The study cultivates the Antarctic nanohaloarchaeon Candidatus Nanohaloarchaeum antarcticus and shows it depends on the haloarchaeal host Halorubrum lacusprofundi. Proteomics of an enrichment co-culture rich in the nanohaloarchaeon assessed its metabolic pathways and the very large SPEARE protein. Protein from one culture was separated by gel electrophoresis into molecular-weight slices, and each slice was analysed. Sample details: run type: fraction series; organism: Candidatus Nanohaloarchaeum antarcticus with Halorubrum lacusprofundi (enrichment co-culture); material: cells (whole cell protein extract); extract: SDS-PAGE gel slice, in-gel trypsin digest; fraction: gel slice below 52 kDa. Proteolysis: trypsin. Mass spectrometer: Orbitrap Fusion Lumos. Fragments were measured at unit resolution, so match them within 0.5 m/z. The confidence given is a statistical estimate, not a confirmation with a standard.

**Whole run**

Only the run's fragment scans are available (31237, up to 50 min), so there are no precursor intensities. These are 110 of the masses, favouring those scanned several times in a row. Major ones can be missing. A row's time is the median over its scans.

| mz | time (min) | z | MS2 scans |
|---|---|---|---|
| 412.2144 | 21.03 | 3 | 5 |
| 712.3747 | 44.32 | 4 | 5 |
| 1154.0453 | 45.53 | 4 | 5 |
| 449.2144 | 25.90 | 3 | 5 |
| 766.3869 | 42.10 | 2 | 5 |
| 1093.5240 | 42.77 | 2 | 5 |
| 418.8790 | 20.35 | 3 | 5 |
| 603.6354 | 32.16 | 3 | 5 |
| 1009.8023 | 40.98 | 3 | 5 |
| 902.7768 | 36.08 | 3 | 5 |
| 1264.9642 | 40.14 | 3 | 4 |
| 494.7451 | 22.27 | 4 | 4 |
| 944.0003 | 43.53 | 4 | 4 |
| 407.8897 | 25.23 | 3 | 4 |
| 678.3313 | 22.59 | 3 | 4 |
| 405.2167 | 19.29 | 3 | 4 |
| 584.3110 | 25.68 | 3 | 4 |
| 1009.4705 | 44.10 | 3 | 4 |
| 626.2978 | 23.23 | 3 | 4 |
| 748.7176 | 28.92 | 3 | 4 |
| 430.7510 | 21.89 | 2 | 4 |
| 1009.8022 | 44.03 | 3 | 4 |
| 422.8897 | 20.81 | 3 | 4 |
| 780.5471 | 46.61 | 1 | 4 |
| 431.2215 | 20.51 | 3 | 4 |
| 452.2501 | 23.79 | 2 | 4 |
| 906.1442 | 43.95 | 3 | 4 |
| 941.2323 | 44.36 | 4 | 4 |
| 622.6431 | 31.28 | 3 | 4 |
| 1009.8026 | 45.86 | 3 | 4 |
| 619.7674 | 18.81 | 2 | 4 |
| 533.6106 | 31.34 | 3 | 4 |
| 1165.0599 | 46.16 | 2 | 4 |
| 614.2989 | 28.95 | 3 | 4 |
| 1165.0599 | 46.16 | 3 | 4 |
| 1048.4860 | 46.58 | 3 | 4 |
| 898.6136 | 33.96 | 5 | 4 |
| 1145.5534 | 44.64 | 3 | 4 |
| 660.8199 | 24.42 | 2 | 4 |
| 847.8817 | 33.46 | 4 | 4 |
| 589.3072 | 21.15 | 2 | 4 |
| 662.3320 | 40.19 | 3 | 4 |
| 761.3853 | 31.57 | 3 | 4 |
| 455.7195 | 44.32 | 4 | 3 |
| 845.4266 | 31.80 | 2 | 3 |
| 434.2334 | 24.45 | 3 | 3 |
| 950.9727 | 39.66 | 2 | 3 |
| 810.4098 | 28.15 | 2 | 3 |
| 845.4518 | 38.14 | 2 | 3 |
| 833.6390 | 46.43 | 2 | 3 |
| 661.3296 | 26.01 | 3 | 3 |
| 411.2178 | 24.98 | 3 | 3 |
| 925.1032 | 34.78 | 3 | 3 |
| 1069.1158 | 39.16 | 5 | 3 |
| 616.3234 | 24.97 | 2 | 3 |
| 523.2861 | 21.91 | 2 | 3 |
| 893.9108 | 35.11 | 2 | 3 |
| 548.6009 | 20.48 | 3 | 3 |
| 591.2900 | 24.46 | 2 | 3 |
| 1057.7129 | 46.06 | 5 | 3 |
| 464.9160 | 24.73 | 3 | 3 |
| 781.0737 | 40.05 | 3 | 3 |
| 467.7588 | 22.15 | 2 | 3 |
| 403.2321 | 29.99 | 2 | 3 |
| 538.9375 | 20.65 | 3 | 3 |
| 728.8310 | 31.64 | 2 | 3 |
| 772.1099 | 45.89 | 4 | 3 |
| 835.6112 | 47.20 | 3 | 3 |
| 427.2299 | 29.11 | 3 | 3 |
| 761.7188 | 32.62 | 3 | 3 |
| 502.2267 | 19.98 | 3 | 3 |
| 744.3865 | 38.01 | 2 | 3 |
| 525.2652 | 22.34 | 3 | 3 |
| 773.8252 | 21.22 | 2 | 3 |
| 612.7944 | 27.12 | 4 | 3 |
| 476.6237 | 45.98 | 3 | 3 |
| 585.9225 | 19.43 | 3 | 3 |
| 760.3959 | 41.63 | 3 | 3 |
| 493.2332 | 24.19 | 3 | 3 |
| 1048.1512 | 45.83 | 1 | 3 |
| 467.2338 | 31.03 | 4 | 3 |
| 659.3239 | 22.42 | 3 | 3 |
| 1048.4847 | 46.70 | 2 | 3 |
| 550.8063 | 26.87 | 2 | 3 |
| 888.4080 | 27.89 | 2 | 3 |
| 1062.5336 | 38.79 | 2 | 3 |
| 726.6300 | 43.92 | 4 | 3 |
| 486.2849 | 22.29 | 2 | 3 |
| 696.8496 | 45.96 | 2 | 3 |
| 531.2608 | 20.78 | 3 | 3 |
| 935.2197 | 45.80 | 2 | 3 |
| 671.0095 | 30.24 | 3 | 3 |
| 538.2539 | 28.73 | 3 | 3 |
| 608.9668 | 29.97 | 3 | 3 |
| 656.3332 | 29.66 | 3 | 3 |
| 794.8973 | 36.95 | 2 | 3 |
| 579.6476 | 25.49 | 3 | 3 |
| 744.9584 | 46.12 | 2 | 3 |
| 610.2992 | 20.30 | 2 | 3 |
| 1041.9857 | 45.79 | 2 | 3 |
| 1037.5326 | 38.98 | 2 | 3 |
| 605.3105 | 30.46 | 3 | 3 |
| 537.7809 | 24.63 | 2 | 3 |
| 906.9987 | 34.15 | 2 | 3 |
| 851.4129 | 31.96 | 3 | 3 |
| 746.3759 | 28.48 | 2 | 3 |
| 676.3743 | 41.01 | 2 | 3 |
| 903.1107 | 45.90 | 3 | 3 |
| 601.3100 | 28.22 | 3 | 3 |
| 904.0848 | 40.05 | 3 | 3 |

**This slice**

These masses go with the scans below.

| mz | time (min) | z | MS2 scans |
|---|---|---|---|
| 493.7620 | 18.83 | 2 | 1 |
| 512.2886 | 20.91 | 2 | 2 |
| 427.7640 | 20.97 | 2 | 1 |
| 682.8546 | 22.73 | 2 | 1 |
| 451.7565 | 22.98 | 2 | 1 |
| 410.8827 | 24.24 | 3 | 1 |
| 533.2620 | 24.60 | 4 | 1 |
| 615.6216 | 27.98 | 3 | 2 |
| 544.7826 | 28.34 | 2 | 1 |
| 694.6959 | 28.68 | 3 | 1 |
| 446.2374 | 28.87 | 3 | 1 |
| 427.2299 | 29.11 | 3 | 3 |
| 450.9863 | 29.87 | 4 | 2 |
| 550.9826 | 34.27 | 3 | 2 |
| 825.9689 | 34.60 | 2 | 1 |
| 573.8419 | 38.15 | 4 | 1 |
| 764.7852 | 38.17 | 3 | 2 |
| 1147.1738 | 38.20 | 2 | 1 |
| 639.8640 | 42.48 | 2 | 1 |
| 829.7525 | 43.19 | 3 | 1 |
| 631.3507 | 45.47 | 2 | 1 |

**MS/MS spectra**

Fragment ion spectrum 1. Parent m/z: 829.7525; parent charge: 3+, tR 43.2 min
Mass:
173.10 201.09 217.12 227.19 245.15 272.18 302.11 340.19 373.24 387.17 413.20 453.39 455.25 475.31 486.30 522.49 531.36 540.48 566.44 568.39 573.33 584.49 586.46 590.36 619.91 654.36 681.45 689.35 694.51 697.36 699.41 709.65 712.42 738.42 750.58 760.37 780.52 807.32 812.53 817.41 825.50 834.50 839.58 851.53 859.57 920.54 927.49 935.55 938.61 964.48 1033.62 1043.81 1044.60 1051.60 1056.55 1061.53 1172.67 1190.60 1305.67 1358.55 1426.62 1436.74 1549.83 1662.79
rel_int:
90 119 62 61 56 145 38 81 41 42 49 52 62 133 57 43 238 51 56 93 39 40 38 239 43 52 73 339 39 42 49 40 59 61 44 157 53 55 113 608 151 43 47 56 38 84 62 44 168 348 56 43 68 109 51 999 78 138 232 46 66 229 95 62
Proposed peptide: SLAVDPELLLMDEPFGAVDAQTR
Chance of being right: 0.99
Other candidates: none
Peaks accounted for:
m/z 173.10: a2
m/z 201.09: b2
m/z 272.18: b3
m/z 387.17: y3-NH3
m/z 475.31: y4
m/z 486.30: b5
m/z 531.36: y10^2+
m/z 573.33: y5-NH3
m/z 590.36: y5
m/z 689.35: y6
m/z 712.42: b7
m/z 760.37: y7
m/z 817.41: y8
m/z 825.50: b8
m/z 920.54: b9-H2O
m/z 938.61: b9
m/z 964.48: y9
m/z 1044.60: y10-NH3
m/z 1051.60: b10
m/z 1061.53: y10
m/z 1172.67: y11-H2O
m/z 1190.60: y11
m/z 1305.67: y12
m/z 1426.62: b13
m/z 1436.74: y13
m/z 1549.83: y14
m/z 1662.79: y15

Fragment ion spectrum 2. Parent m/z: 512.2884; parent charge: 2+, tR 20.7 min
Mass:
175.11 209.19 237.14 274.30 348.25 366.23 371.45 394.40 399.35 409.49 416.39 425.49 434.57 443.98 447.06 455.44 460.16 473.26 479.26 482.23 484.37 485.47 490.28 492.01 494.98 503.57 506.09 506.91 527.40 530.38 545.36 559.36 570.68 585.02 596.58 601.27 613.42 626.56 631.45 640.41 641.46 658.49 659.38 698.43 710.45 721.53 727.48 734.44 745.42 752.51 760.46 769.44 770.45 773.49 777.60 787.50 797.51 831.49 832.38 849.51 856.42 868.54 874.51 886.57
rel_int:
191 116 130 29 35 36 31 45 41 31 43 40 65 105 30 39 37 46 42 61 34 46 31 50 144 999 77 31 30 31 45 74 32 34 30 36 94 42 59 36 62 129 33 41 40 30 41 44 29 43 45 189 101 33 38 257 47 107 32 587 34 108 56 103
Proposed peptide: HVEIVRDR
Chance of being right: 0.99
Other candidates: none
Peaks accounted for:
m/z 175.11: y1
m/z 209.19: a2
m/z 237.14: b2
m/z 348.25: b3-H2O
m/z 366.23: b3
m/z 443.98: y7^2+
m/z 479.26: b4
m/z 503.57: precursor-H2O^2+
m/z 527.40: y4-H2O
m/z 545.36: y4
m/z 640.41: y5-H2O
m/z 641.46: y5-NH3
m/z 658.49: y5
m/z 659.38: y5 isotope
m/z 734.44: b6
m/z 769.44: y6-H2O
m/z 787.50: y6
m/z 831.49: b7-H2O
m/z 832.38: b7-H2O isotope
m/z 849.51: b7
m/z 868.54: y7-H2O
m/z 886.57: y7

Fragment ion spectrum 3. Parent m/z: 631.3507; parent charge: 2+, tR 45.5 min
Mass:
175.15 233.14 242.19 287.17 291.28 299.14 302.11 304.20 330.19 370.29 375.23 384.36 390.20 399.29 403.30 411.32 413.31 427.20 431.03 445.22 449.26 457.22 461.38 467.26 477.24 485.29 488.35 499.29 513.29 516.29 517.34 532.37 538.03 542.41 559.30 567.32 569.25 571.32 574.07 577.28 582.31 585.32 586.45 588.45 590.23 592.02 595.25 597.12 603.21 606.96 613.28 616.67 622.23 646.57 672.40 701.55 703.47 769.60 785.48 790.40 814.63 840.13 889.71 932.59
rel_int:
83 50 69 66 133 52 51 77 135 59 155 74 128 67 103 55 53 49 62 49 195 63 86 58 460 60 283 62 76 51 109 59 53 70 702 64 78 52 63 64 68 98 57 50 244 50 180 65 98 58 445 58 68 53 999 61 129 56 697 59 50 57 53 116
Proposed peptide: [Gln->pyro-Glu]-QFAFLLALAER
Chance of being right: 0.99
Other candidates: none
Peaks accounted for:
m/z 175.15: y1
m/z 242.19: b2-NH3
m/z 287.17: y2-NH3
m/z 302.11: a3
m/z 304.20: y2
m/z 330.19: b3
m/z 375.23: y3
m/z 449.26: a4
m/z 477.24: b4
m/z 488.35: y4
m/z 542.41: y5-NH3
m/z 559.30: y5
m/z 590.23: b5
m/z 672.40: y6
m/z 703.47: b6
m/z 785.48: y7
m/z 932.59: y8

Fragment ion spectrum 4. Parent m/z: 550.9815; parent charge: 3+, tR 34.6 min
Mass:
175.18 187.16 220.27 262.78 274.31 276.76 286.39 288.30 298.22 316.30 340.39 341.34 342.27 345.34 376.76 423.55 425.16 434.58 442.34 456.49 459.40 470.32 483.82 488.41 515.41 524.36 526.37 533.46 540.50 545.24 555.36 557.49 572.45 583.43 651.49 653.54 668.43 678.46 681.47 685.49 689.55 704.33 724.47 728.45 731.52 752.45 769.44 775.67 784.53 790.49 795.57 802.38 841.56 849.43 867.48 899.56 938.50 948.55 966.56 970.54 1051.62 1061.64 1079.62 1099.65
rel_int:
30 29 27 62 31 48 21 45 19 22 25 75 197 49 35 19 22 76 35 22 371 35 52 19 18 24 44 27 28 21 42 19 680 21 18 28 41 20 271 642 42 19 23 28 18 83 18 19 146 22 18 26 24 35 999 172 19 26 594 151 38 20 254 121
Proposed peptide: RGQPLEADVLLNAVR
Chance of being right: 0.99
Other candidates: none
Peaks accounted for:
m/z 175.18: y1
m/z 220.27: b4^2+
m/z 274.31: y2
m/z 276.76: b5^2+
m/z 341.34: b6^2+
m/z 342.27: b3
m/z 345.34: y3
m/z 376.76: b7^2+
m/z 442.34: y4-NH3
m/z 459.40: y4
m/z 483.82: b9^2+
m/z 524.36: a5
m/z 540.50: b10^2+
m/z 555.36: y5-NH3
m/z 572.45: y5
m/z 668.43: y6-NH3
m/z 681.47: b6
m/z 685.49: y6
m/z 689.55: b13^2+
m/z 752.45: b7
m/z 784.53: y7
m/z 849.43: b8-H2O
m/z 867.48: b8
m/z 899.56: y8
m/z 948.55: b9-H2O
m/z 966.56: b9
m/z 970.54: y9
m/z 1061.64: b10-H2O
m/z 1079.62: b10
m/z 1099.65: y10

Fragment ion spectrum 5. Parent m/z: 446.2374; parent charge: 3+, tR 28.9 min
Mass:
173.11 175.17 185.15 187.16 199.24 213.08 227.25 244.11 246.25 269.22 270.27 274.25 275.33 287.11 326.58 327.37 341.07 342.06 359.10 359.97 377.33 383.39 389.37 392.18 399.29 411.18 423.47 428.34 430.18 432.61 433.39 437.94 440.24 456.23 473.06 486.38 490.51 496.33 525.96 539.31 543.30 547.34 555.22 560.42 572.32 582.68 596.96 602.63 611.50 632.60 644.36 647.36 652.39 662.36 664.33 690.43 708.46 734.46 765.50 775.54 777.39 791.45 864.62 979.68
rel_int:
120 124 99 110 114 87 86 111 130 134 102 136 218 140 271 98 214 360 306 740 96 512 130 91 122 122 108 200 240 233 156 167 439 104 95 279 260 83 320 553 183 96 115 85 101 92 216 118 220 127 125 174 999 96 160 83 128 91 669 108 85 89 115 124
Proposed peptide: NGDADVILVH[Carbamidomethyl]AR
Chance of being right: 0.75
Other candidates: something unlisted, probability 0.25
Peaks accounted for:
m/z 175.17: y1
m/z 246.25: y2
m/z 287.11: b3
m/z 341.07: b4-NH3
m/z 383.39: y6^2+
m/z 440.24: y3
m/z 490.51: y8^2+
m/z 525.96: y9^2+
m/z 539.31: y4
m/z 572.32: b6
m/z 652.39: y5
m/z 765.50: y6
m/z 864.62: y7

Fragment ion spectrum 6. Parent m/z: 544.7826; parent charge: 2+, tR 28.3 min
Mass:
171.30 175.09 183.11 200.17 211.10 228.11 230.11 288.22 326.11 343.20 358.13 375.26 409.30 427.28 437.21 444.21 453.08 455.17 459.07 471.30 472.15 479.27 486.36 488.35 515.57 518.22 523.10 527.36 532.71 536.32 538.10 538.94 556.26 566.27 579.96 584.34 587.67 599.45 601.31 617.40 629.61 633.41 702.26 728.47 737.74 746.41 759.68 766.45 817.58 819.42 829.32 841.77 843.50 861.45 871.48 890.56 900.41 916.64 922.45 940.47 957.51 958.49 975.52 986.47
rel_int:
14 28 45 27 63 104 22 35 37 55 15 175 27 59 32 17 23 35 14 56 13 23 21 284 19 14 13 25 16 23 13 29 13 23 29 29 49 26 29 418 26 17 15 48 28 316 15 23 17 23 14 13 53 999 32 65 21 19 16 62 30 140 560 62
Proposed peptide: LNDEELSIR
Chance of being right: 0.99
Other candidates: none
Peaks accounted for:
m/z 175.09: y1
m/z 200.17: a2
m/z 211.10: b2-NH3
m/z 228.11: b2
m/z 288.22: y2
m/z 326.11: b3-NH3
m/z 343.20: b3
m/z 375.26: y3
m/z 455.17: b4-NH3
m/z 471.30: y4-NH3
m/z 488.35: y4
m/z 599.45: y5-H2O
m/z 601.31: b5
m/z 617.40: y5
m/z 728.47: y6-H2O
m/z 746.41: y6
m/z 843.50: y7-H2O
m/z 861.45: y7
m/z 957.51: y8-H2O
m/z 958.49: y8-NH3
m/z 975.52: y8

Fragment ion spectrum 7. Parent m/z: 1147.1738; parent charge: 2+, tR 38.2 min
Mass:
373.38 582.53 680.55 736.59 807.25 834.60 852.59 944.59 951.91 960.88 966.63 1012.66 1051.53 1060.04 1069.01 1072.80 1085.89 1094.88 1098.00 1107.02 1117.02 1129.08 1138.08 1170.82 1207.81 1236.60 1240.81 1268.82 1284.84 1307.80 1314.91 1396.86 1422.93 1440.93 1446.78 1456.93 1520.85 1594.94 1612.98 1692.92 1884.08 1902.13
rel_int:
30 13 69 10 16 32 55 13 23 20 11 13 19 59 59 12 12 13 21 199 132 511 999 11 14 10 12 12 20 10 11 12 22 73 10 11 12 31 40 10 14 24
Proposed peptide: RLPVVDGDRLVGILTVTDVVR as its M+1 isotope
Chance of being right: 0.90
Other candidates: none
Peaks accounted for:
m/z 373.38: y3
m/z 680.55: b6
m/z 834.60: b8-H2O
m/z 852.59: b8
m/z 1069.01: y20^2+
m/z 1138.08: precursor-H2O^2+
m/z 1422.93: y13-H2O
m/z 1440.93: y13
m/z 1594.94: y15-H2O
m/z 1612.98: y15
m/z 1902.13: b18-H2O

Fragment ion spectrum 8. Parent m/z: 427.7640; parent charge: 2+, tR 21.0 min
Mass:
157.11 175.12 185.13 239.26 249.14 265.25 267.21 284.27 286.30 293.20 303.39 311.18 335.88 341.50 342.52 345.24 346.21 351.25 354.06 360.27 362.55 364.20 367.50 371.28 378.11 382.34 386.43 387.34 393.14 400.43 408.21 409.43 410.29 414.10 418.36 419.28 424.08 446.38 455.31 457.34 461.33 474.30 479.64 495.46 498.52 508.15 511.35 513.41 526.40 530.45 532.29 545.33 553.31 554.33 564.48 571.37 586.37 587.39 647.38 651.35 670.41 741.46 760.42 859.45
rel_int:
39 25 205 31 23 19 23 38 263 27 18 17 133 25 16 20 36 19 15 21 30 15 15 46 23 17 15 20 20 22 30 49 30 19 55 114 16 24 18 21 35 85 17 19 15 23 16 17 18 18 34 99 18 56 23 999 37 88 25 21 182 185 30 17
Proposed peptide: IAVPNKGR
Chance of being right: 0.99
Other candidates: none
Peaks accounted for:
m/z 175.12: y1
m/z 185.13: b2
m/z 284.27: b3
m/z 286.30: y5^2+
m/z 335.88: y6^2+
m/z 360.27: y3
m/z 371.28: y7^2+
m/z 457.34: y4-NH3
m/z 474.30: y4
m/z 554.33: y5-NH3
m/z 571.37: y5
m/z 670.41: y6
m/z 741.46: y7

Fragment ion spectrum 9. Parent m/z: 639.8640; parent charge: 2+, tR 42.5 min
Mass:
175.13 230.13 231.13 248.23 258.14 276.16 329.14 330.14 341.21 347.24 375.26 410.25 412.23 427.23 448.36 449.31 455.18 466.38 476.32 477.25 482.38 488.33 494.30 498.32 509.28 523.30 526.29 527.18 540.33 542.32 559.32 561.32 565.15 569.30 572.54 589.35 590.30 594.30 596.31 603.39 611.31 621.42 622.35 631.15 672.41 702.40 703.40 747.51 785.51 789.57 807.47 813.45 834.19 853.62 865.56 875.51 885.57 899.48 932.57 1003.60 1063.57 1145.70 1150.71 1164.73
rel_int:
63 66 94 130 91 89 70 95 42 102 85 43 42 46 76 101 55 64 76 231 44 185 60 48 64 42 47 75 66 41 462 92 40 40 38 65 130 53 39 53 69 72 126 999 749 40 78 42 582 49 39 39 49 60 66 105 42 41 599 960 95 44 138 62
Against scan 3, this peptide measures about 17.03 Da heavier. The peaks in common include that scan's y1, y3, y4, y5, y6, y7 and y8. Moved by the same mass: scan 3's b3 to 347.24, b4 to 494.30.
Proposed peptide: QFAFLLALAER
Chance of being right: 0.99
Other candidates: none
Peaks accounted for:
m/z 175.13: y1
m/z 248.23: a2
m/z 258.14: b2-H2O
m/z 276.16: b2
m/z 329.14: b3-H2O
m/z 330.14: b3-NH3
m/z 347.24: b3
m/z 375.26: y3
m/z 476.32: b4-H2O
m/z 477.25: b4-NH3
m/z 488.33: y4
m/z 494.30: b4
m/z 542.32: y5-NH3
m/z 559.32: y5
m/z 589.35: b5-H2O
m/z 590.30: b5-NH3
m/z 631.15: precursor-H2O^2+
m/z 672.41: y6
m/z 702.40: b6-H2O
m/z 703.40: b6-NH3
m/z 785.51: y7
m/z 932.57: y8
m/z 1003.60: y9
m/z 1150.71: y10

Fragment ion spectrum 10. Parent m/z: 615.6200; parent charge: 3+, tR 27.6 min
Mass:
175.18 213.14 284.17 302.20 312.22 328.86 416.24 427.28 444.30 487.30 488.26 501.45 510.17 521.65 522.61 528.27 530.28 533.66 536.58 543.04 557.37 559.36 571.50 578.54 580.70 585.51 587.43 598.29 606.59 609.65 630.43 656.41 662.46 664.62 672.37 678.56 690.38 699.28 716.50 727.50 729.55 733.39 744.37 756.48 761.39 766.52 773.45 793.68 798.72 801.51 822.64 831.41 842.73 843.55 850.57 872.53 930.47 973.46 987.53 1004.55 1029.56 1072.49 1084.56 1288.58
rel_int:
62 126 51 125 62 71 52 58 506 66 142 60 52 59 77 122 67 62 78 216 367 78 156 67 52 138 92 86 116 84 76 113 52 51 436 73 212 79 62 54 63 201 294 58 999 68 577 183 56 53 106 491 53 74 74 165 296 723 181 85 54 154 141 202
Proposed peptide: MDRDTAAPDVTDLPGDR
Chance of being right: 0.99
Other candidates: none
Peaks accounted for:
m/z 175.18: y1
m/z 427.28: y4-NH3
m/z 444.30: y4
m/z 487.30: b9^2+
m/z 543.04: y10^2+
m/z 557.37: y5
m/z 587.43: b11^2+
m/z 609.65: precursor-H2O^3+
m/z 664.62: y13^2+
m/z 672.37: y6
m/z 690.38: b6
m/z 733.39: a7
m/z 744.37: b7-NH3
m/z 756.48: y7-NH3
m/z 761.39: b7
m/z 773.45: y7
m/z 872.53: y8
m/z 973.46: b9
m/z 987.53: y9
m/z 1072.49: b10
m/z 1084.56: y10
m/z 1288.58: b12

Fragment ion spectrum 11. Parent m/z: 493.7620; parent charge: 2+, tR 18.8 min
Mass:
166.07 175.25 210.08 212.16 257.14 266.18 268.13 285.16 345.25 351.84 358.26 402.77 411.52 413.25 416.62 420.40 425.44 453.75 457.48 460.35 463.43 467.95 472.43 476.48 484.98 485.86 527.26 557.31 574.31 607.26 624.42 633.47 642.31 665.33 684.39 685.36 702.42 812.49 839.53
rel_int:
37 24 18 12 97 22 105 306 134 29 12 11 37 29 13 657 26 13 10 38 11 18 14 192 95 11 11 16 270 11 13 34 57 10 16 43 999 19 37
Proposed peptide: FHKNDGIR
Chance of being right: 0.99
Other candidates: none
Peaks accounted for:
m/z 175.25: y1
m/z 257.14: a2
m/z 268.13: b2-NH3
m/z 285.16: b2
m/z 345.25: y3
m/z 351.84: y6^2+
m/z 413.25: b3
m/z 420.40: y7^2+
m/z 460.35: y4
m/z 484.98: precursor-H2O^2+
m/z 527.26: b4
m/z 574.31: y5
m/z 642.31: b5
m/z 685.36: y6-NH3
m/z 702.42: y6
m/z 839.53: y7

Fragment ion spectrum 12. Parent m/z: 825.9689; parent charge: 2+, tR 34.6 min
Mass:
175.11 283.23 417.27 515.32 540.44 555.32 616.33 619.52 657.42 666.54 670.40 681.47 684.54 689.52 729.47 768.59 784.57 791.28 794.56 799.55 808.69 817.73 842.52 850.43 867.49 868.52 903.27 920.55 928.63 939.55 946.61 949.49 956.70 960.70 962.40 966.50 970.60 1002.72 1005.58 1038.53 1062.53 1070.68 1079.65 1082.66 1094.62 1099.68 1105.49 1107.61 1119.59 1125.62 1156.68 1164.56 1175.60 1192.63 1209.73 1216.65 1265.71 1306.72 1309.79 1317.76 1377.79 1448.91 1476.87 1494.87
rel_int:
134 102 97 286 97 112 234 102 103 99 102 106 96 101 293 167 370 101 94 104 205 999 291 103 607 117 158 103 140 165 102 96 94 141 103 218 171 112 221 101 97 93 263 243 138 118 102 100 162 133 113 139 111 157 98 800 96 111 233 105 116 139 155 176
The same neutral mass as scan 4, in a different charge state and at about the same time. Recurring here: that scan's b9, b10, b10^2+, b13^2+, y1, y7, y9 and y10.
Proposed peptide: RGQPLEADVLLNAVR
Chance of being right: 0.99
Other candidates: none
Peaks accounted for:
m/z 175.11: y1
m/z 540.44: b10^2+
m/z 555.32: y5-NH3
m/z 681.47: b6
m/z 689.52: b13^2+
m/z 784.57: y7
m/z 850.43: b8-NH3
m/z 867.49: b8
m/z 868.52: b8 isotope
m/z 949.49: b9-NH3
m/z 966.50: b9
m/z 970.60: y9
m/z 1062.53: b10-NH3
m/z 1079.65: b10
m/z 1082.66: y10-NH3
m/z 1099.68: y10
m/z 1175.60: b11-NH3
m/z 1192.63: b11
m/z 1306.72: b12
m/z 1309.79: y12
m/z 1377.79: b13
m/z 1448.91: a14
m/z 1476.87: b14
m/z 1494.87: y14

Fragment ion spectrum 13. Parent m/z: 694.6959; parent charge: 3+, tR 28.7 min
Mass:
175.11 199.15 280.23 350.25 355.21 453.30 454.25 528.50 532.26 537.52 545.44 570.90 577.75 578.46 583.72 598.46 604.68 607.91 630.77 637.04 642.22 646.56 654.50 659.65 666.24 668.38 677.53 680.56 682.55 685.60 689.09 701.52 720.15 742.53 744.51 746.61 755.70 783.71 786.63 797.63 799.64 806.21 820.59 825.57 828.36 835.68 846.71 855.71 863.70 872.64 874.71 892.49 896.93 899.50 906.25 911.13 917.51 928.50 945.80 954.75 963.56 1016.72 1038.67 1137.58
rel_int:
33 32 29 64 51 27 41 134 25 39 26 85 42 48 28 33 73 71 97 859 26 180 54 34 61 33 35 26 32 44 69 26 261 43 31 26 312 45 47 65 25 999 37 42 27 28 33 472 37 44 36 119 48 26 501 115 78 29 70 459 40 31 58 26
Proposed peptide: SSPTVTAFHVPGRAEELQR
Chance of being right: 0.99
Other candidates: none
Peaks accounted for:
m/z 355.21: b4-H2O
m/z 454.25: b5-H2O
m/z 528.50: y9^2+
m/z 570.90: y15^3+
m/z 630.77: y17-H2O^3+ or b18-H2O^3+
m/z 637.04: y17^3+ or b18^3+
m/z 646.56: y11^2+
m/z 720.15: y12^2+
m/z 755.70: y13^2+
m/z 806.21: y14^2+
m/z 855.71: y15^2+
m/z 906.25: y16^2+
m/z 928.50: b9
m/z 954.75: y17^2+ or b18^2+

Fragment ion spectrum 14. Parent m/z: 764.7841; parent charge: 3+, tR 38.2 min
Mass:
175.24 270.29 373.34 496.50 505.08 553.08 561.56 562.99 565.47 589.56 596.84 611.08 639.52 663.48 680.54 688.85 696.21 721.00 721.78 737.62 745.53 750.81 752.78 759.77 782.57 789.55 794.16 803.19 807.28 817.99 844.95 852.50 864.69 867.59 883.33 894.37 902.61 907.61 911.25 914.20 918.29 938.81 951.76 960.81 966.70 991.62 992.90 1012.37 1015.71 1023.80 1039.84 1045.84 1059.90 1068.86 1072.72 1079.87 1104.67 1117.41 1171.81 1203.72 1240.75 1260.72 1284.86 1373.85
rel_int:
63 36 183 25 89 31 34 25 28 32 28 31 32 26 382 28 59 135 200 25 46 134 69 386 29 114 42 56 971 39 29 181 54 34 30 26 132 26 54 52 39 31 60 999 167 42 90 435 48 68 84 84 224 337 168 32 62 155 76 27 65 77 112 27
Proposed peptide: RLPVVDGDRLVGILTVTDVVR
Chance of being right: 0.99
Other candidates: none
Peaks accounted for:
m/z 175.24: y1
m/z 270.29: b2
m/z 373.34: y3
m/z 505.08: b9^2+
m/z 561.56: b10^2+
m/z 565.47: b5
m/z 611.08: b11^2+
m/z 639.52: b12^2+
m/z 663.48: b6-NH3
m/z 680.54: b6
m/z 696.21: b13^2+
m/z 721.00: y13^2+
m/z 737.62: b7
m/z 752.78: b14^2+
m/z 789.55: y7
m/z 794.16: b15-H2O^2+
m/z 803.19: b15^2+
m/z 807.28: y15^2+
m/z 852.50: b8
m/z 864.69: y16^2+
m/z 902.61: y8
m/z 914.20: y17^2+
m/z 951.76: b18-H2O^2+
m/z 960.81: b18^2+
m/z 991.62: b9-NH3
m/z 1012.37: y19^2+
m/z 1015.71: y9
m/z 1059.90: b20^2+ or y20-H2O^2+
m/z 1068.86: y20^2+
m/z 1072.72: y10
m/z 1104.67: b10-NH3
m/z 1171.81: y11
m/z 1203.72: b11-NH3
m/z 1284.86: y12
m/z 1373.85: b13-NH3

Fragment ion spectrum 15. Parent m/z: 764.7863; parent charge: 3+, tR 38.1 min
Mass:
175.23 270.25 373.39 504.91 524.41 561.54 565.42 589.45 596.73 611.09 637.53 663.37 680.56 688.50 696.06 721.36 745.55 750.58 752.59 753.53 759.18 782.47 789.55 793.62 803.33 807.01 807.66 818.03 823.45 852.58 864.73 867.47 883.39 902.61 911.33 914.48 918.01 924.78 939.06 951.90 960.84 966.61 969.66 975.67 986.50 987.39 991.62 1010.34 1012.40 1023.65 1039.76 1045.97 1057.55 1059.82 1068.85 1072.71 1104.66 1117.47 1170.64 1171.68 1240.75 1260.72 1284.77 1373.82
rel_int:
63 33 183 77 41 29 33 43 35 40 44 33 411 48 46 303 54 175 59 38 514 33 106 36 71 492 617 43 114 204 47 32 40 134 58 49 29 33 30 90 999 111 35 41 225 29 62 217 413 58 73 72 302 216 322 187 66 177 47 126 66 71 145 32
Same precursor as scan 14 and at about the same time. Shared peaks include scan 14's y10, y11, y12, y13^2+, y15^2+, y16^2+, y19^2+ and y20^2+.
Proposed peptide: RLPVVDGDRLVGILTVTDVVR
Chance of being right: 0.99
Other candidates: none
Peaks accounted for:
m/z 175.23: y1
m/z 270.25: b2
m/z 373.39: y3
m/z 504.91: b9^2+
m/z 561.54: b10^2+
m/z 565.42: b5
m/z 589.45: y5
m/z 611.09: b11^2+
m/z 663.37: b6-NH3
m/z 680.56: b6
m/z 688.50: y6
m/z 696.06: b13^2+
m/z 721.36: y13^2+
m/z 752.59: b14^2+
m/z 759.18: precursor-H2O^3+
m/z 789.55: y7
m/z 807.01: y15^2+
m/z 852.58: b8
m/z 864.73: y16^2+
m/z 902.61: y8
m/z 951.90: b18-H2O^2+
m/z 960.84: b18^2+
m/z 991.62: b9-NH3
m/z 1010.34: b19^2+
m/z 1012.40: y19^2+
m/z 1059.82: b20^2+ or y20-H2O^2+
m/z 1068.85: y20^2+
m/z 1072.71: y10
m/z 1104.66: b10-NH3
m/z 1171.68: y11
m/z 1284.77: y12
m/z 1373.82: b13-NH3

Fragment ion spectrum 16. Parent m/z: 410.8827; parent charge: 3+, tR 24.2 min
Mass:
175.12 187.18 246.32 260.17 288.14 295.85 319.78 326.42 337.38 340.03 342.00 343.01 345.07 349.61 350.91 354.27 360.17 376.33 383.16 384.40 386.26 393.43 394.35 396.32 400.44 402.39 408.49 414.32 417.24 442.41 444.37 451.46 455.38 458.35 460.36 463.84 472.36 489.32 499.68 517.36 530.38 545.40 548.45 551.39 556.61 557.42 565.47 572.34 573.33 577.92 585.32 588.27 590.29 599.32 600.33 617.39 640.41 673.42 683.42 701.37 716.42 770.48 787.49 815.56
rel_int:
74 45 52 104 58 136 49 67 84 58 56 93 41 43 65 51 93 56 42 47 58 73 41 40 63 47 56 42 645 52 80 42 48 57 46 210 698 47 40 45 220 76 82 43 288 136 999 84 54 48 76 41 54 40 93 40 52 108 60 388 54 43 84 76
Proposed peptide: TWREQIGNAR
Chance of being right: 0.99
Other candidates: none
Peaks accounted for:
m/z 175.12: y1
m/z 260.17: a2
m/z 288.14: b2
m/z 360.17: y3
m/z 417.24: y4
m/z 444.37: b3
m/z 472.36: y8^2+
m/z 530.38: y5
m/z 565.47: y9^2+
m/z 701.37: b5
m/z 787.49: y7

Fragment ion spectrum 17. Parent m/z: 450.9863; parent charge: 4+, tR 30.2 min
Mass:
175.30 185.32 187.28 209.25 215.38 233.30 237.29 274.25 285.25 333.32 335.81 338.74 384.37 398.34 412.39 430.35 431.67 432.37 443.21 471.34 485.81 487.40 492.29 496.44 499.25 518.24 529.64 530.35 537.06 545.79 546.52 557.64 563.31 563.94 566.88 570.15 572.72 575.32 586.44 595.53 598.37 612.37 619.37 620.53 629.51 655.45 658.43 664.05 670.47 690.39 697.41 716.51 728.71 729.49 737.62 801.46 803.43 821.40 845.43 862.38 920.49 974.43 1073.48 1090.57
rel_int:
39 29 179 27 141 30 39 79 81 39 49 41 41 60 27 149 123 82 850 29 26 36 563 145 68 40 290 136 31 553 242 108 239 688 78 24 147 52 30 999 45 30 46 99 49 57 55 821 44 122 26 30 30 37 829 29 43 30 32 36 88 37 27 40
Proposed peptide: ITLFHVVEGEESRER
Chance of being right: 0.99
Other candidates: none
Peaks accounted for:
m/z 175.30: y1
m/z 187.28: a2
m/z 215.38: b2
m/z 431.67: y7^2+
m/z 443.21: y11^3+ or y3-NH3
m/z 492.29: y12^3+
m/z 496.44: y8^2+
m/z 529.64: y13^3+
m/z 530.35: y4-NH3
m/z 545.79: y9^2+
m/z 563.31: b10^2+
m/z 595.53: y10^2+
m/z 612.37: b5
m/z 664.05: y11^2+
m/z 737.62: y12^2+
m/z 862.38: y7
m/z 1090.57: y9

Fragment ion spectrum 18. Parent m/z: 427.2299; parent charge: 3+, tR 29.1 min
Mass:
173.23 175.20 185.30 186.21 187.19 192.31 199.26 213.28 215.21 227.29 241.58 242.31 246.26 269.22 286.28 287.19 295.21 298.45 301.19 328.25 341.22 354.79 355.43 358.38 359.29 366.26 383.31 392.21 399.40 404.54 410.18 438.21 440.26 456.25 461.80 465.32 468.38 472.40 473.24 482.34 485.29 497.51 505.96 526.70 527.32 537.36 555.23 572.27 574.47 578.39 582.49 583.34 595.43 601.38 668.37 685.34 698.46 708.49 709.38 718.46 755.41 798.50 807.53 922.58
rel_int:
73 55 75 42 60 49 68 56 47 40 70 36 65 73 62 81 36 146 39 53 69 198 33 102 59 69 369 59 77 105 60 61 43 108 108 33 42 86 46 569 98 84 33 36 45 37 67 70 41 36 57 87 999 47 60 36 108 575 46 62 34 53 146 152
Proposed peptide: DGNADVILVHAR
Chance of being right: 0.50
Other candidates: NGDADVILVHAR, probability 0.40
Different peptides fit this precursor.
Peaks accounted for (top candidate):
m/z 173.23: b2
m/z 175.20: y1
m/z 246.26: y2
m/z 287.19: b3
m/z 298.45: y5^2+
m/z 354.79: y6^2+
m/z 366.26: y3-NH3
m/z 383.31: y3
m/z 404.54: y7^2+
m/z 456.25: b5-NH3
m/z 461.80: y8^2+
m/z 465.32: y4-NH3
m/z 482.34: y4
m/z 497.51: y9^2+
m/z 572.27: b6
m/z 578.39: y5-NH3
m/z 595.43: y5
m/z 685.34: b7
m/z 708.49: y6
m/z 709.38: y6 isotope
m/z 798.50: b8
m/z 807.53: y7
m/z 922.58: y8

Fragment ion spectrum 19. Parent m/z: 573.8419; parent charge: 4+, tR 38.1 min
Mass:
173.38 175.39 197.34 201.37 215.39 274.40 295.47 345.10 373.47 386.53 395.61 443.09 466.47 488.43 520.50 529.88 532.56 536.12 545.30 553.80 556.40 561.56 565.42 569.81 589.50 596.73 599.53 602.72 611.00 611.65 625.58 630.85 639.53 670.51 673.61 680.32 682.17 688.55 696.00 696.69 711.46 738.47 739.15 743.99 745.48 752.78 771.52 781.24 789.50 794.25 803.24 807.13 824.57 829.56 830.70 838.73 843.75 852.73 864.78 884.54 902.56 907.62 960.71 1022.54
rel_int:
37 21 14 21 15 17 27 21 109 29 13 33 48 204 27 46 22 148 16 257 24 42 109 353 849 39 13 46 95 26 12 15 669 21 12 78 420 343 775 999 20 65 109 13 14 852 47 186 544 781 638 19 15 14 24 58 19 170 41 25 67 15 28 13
The same neutral mass as scan 15, at another charge and at about the same time. Recurring here: that scan's b18^2+, y1, y3, y5, y6, y7, y8 and y16^2+.
Proposed peptide: RLPVVDGDRLVGILTVTDVVR
Chance of being right: 0.99
Other candidates: none
Peaks accounted for:
m/z 175.39: y1
m/z 295.47: y5^2+
m/z 373.47: y3
m/z 466.47: b4
m/z 488.43: y4
m/z 536.12: b15^3+
m/z 561.56: b10^2+
m/z 565.42: b5
m/z 569.81: precursor-H2O^4+
m/z 589.50: y5
m/z 611.00: b11^2+
m/z 639.53: b12^2+
m/z 670.51: y6-H2O
m/z 688.55: y6
m/z 696.00: b13^2+
m/z 752.78: b14^2+
m/z 771.52: y7-H2O
m/z 789.50: y7
m/z 794.25: b15-H2O^2+
m/z 803.24: b15^2+
m/z 852.73: b8 or b16^2+
m/z 864.78: y16^2+
m/z 902.56: y8
m/z 960.71: b18^2+

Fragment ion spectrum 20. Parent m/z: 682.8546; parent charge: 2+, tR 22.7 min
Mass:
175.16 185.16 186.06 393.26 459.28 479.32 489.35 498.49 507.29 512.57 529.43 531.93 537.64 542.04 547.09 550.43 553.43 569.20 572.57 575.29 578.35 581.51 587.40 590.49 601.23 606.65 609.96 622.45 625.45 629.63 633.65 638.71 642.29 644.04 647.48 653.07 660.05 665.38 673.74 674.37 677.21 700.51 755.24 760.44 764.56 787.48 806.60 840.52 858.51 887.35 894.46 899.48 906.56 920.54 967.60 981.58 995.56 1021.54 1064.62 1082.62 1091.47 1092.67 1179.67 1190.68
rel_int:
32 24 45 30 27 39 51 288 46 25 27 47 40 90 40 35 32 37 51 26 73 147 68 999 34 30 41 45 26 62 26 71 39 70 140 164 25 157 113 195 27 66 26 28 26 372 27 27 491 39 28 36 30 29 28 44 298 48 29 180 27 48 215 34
Proposed peptide: ANPSHASLQNAVR
Chance of being right: 0.99
Other candidates: none
Peaks accounted for:
m/z 175.16: y1
m/z 186.06: b2
m/z 459.28: y4
m/z 479.32: a5
m/z 498.49: y9^2+
m/z 507.29: b5
m/z 542.04: y10^2+
m/z 578.35: b6
m/z 581.51: y11-H2O^2+
m/z 587.40: y5
m/z 590.49: y11^2+
m/z 647.48: y12^2+ or b7-H2O
m/z 665.38: b7
m/z 673.74: precursor-H2O^2+
m/z 700.51: y6
m/z 760.44: b8-H2O
m/z 787.48: y7
m/z 840.52: y8-H2O
m/z 858.51: y8
m/z 906.56: b9
m/z 995.56: y9
m/z 1064.62: y10-H2O
m/z 1082.62: y10
m/z 1091.47: b11
m/z 1179.67: y11
m/z 1190.68: b12

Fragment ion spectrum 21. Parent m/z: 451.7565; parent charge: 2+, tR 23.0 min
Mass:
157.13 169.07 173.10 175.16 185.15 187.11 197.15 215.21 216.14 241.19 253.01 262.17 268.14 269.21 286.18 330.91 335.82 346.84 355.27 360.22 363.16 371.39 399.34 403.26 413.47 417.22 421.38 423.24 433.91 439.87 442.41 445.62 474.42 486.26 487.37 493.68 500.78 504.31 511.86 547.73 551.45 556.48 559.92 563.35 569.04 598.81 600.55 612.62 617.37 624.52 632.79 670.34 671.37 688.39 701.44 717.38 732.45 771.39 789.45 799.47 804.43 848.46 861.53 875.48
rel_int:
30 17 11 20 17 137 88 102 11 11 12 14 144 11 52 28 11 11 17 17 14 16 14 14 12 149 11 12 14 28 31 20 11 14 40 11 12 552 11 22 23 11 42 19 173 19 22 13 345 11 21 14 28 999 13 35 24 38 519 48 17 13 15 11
Proposed peptide: ITALSGGQR
Chance of being right: 0.99
Other candidates: none
Peaks accounted for:
m/z 157.13: y1-H2O
m/z 175.16: y1
m/z 187.11: a2
m/z 197.15: b2-H2O
m/z 215.21: b2
m/z 268.14: b3-H2O
m/z 417.22: y4
m/z 487.37: y5-NH3
m/z 504.31: y5
m/z 617.37: y6
m/z 671.37: y7-NH3
m/z 688.39: y7
m/z 771.39: y8-H2O
m/z 789.45: y8

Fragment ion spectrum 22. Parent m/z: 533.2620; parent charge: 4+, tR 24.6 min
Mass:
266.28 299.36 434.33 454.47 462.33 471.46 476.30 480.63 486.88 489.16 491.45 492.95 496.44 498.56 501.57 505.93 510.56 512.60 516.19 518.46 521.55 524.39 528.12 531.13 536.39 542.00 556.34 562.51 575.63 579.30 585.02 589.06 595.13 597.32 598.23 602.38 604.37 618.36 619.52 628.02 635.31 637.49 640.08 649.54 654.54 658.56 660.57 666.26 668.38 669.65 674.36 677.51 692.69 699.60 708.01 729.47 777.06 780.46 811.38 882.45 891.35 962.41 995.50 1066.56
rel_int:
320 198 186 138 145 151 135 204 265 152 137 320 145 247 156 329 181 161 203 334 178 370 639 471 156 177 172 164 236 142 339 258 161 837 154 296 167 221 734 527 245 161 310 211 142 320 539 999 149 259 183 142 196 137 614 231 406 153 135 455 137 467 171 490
Proposed peptide: YERADPDDPKQVIAPDGSR as its M+1 isotope
Chance of being right: 0.99
Other candidates: none
Peaks accounted for:
m/z 266.28: y5^2+
m/z 434.33: y4
m/z 531.13: y5
m/z 602.38: y6
m/z 618.36: b5-NH3
m/z 635.31: b5
m/z 649.54: b11-H2O^2+
m/z 658.56: b11^2+
m/z 699.60: y13^2+
m/z 708.01: b12^2+
m/z 962.41: b8

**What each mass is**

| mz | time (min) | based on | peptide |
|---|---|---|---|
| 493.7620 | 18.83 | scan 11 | FHKNDGIR |
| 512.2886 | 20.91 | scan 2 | HVEIVRDR |
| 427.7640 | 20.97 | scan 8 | IAVPNKGR |
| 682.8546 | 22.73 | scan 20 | ANPSHASLQNAVR |
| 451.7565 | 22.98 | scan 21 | ITALSGGQR |
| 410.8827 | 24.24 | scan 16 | TWREQIGNAR |
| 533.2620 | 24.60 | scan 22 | YERADPDDPKQVIAPDGSR as its M+1 isotope |
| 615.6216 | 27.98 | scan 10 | MDRDTAAPDVTDLPGDR |
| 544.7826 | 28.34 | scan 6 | LNDEELSIR |
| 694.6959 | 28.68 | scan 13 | SSPTVTAFHVPGRAEELQR |
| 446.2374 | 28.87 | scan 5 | NGDADVILVH[Carbamidomethyl]AR (uncertain) |
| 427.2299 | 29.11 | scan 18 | DGNADVILVHAR (uncertain) |
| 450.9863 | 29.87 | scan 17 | ITLFHVVEGEESRER |
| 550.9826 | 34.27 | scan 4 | RGQPLEADVLLNAVR |
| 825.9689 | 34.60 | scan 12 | RGQPLEADVLLNAVR |
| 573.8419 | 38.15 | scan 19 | RLPVVDGDRLVGILTVTDVVR |
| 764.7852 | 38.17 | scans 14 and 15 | RLPVVDGDRLVGILTVTDVVR |
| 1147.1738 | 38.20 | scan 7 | RLPVVDGDRLVGILTVTDVVR as its M+1 isotope |
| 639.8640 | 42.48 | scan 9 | QFAFLLALAER |
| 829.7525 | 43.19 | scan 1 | SLAVDPELLLMDEPFGAVDAQTR |
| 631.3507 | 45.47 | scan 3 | [Gln->pyro-Glu]-QFAFLLALAER |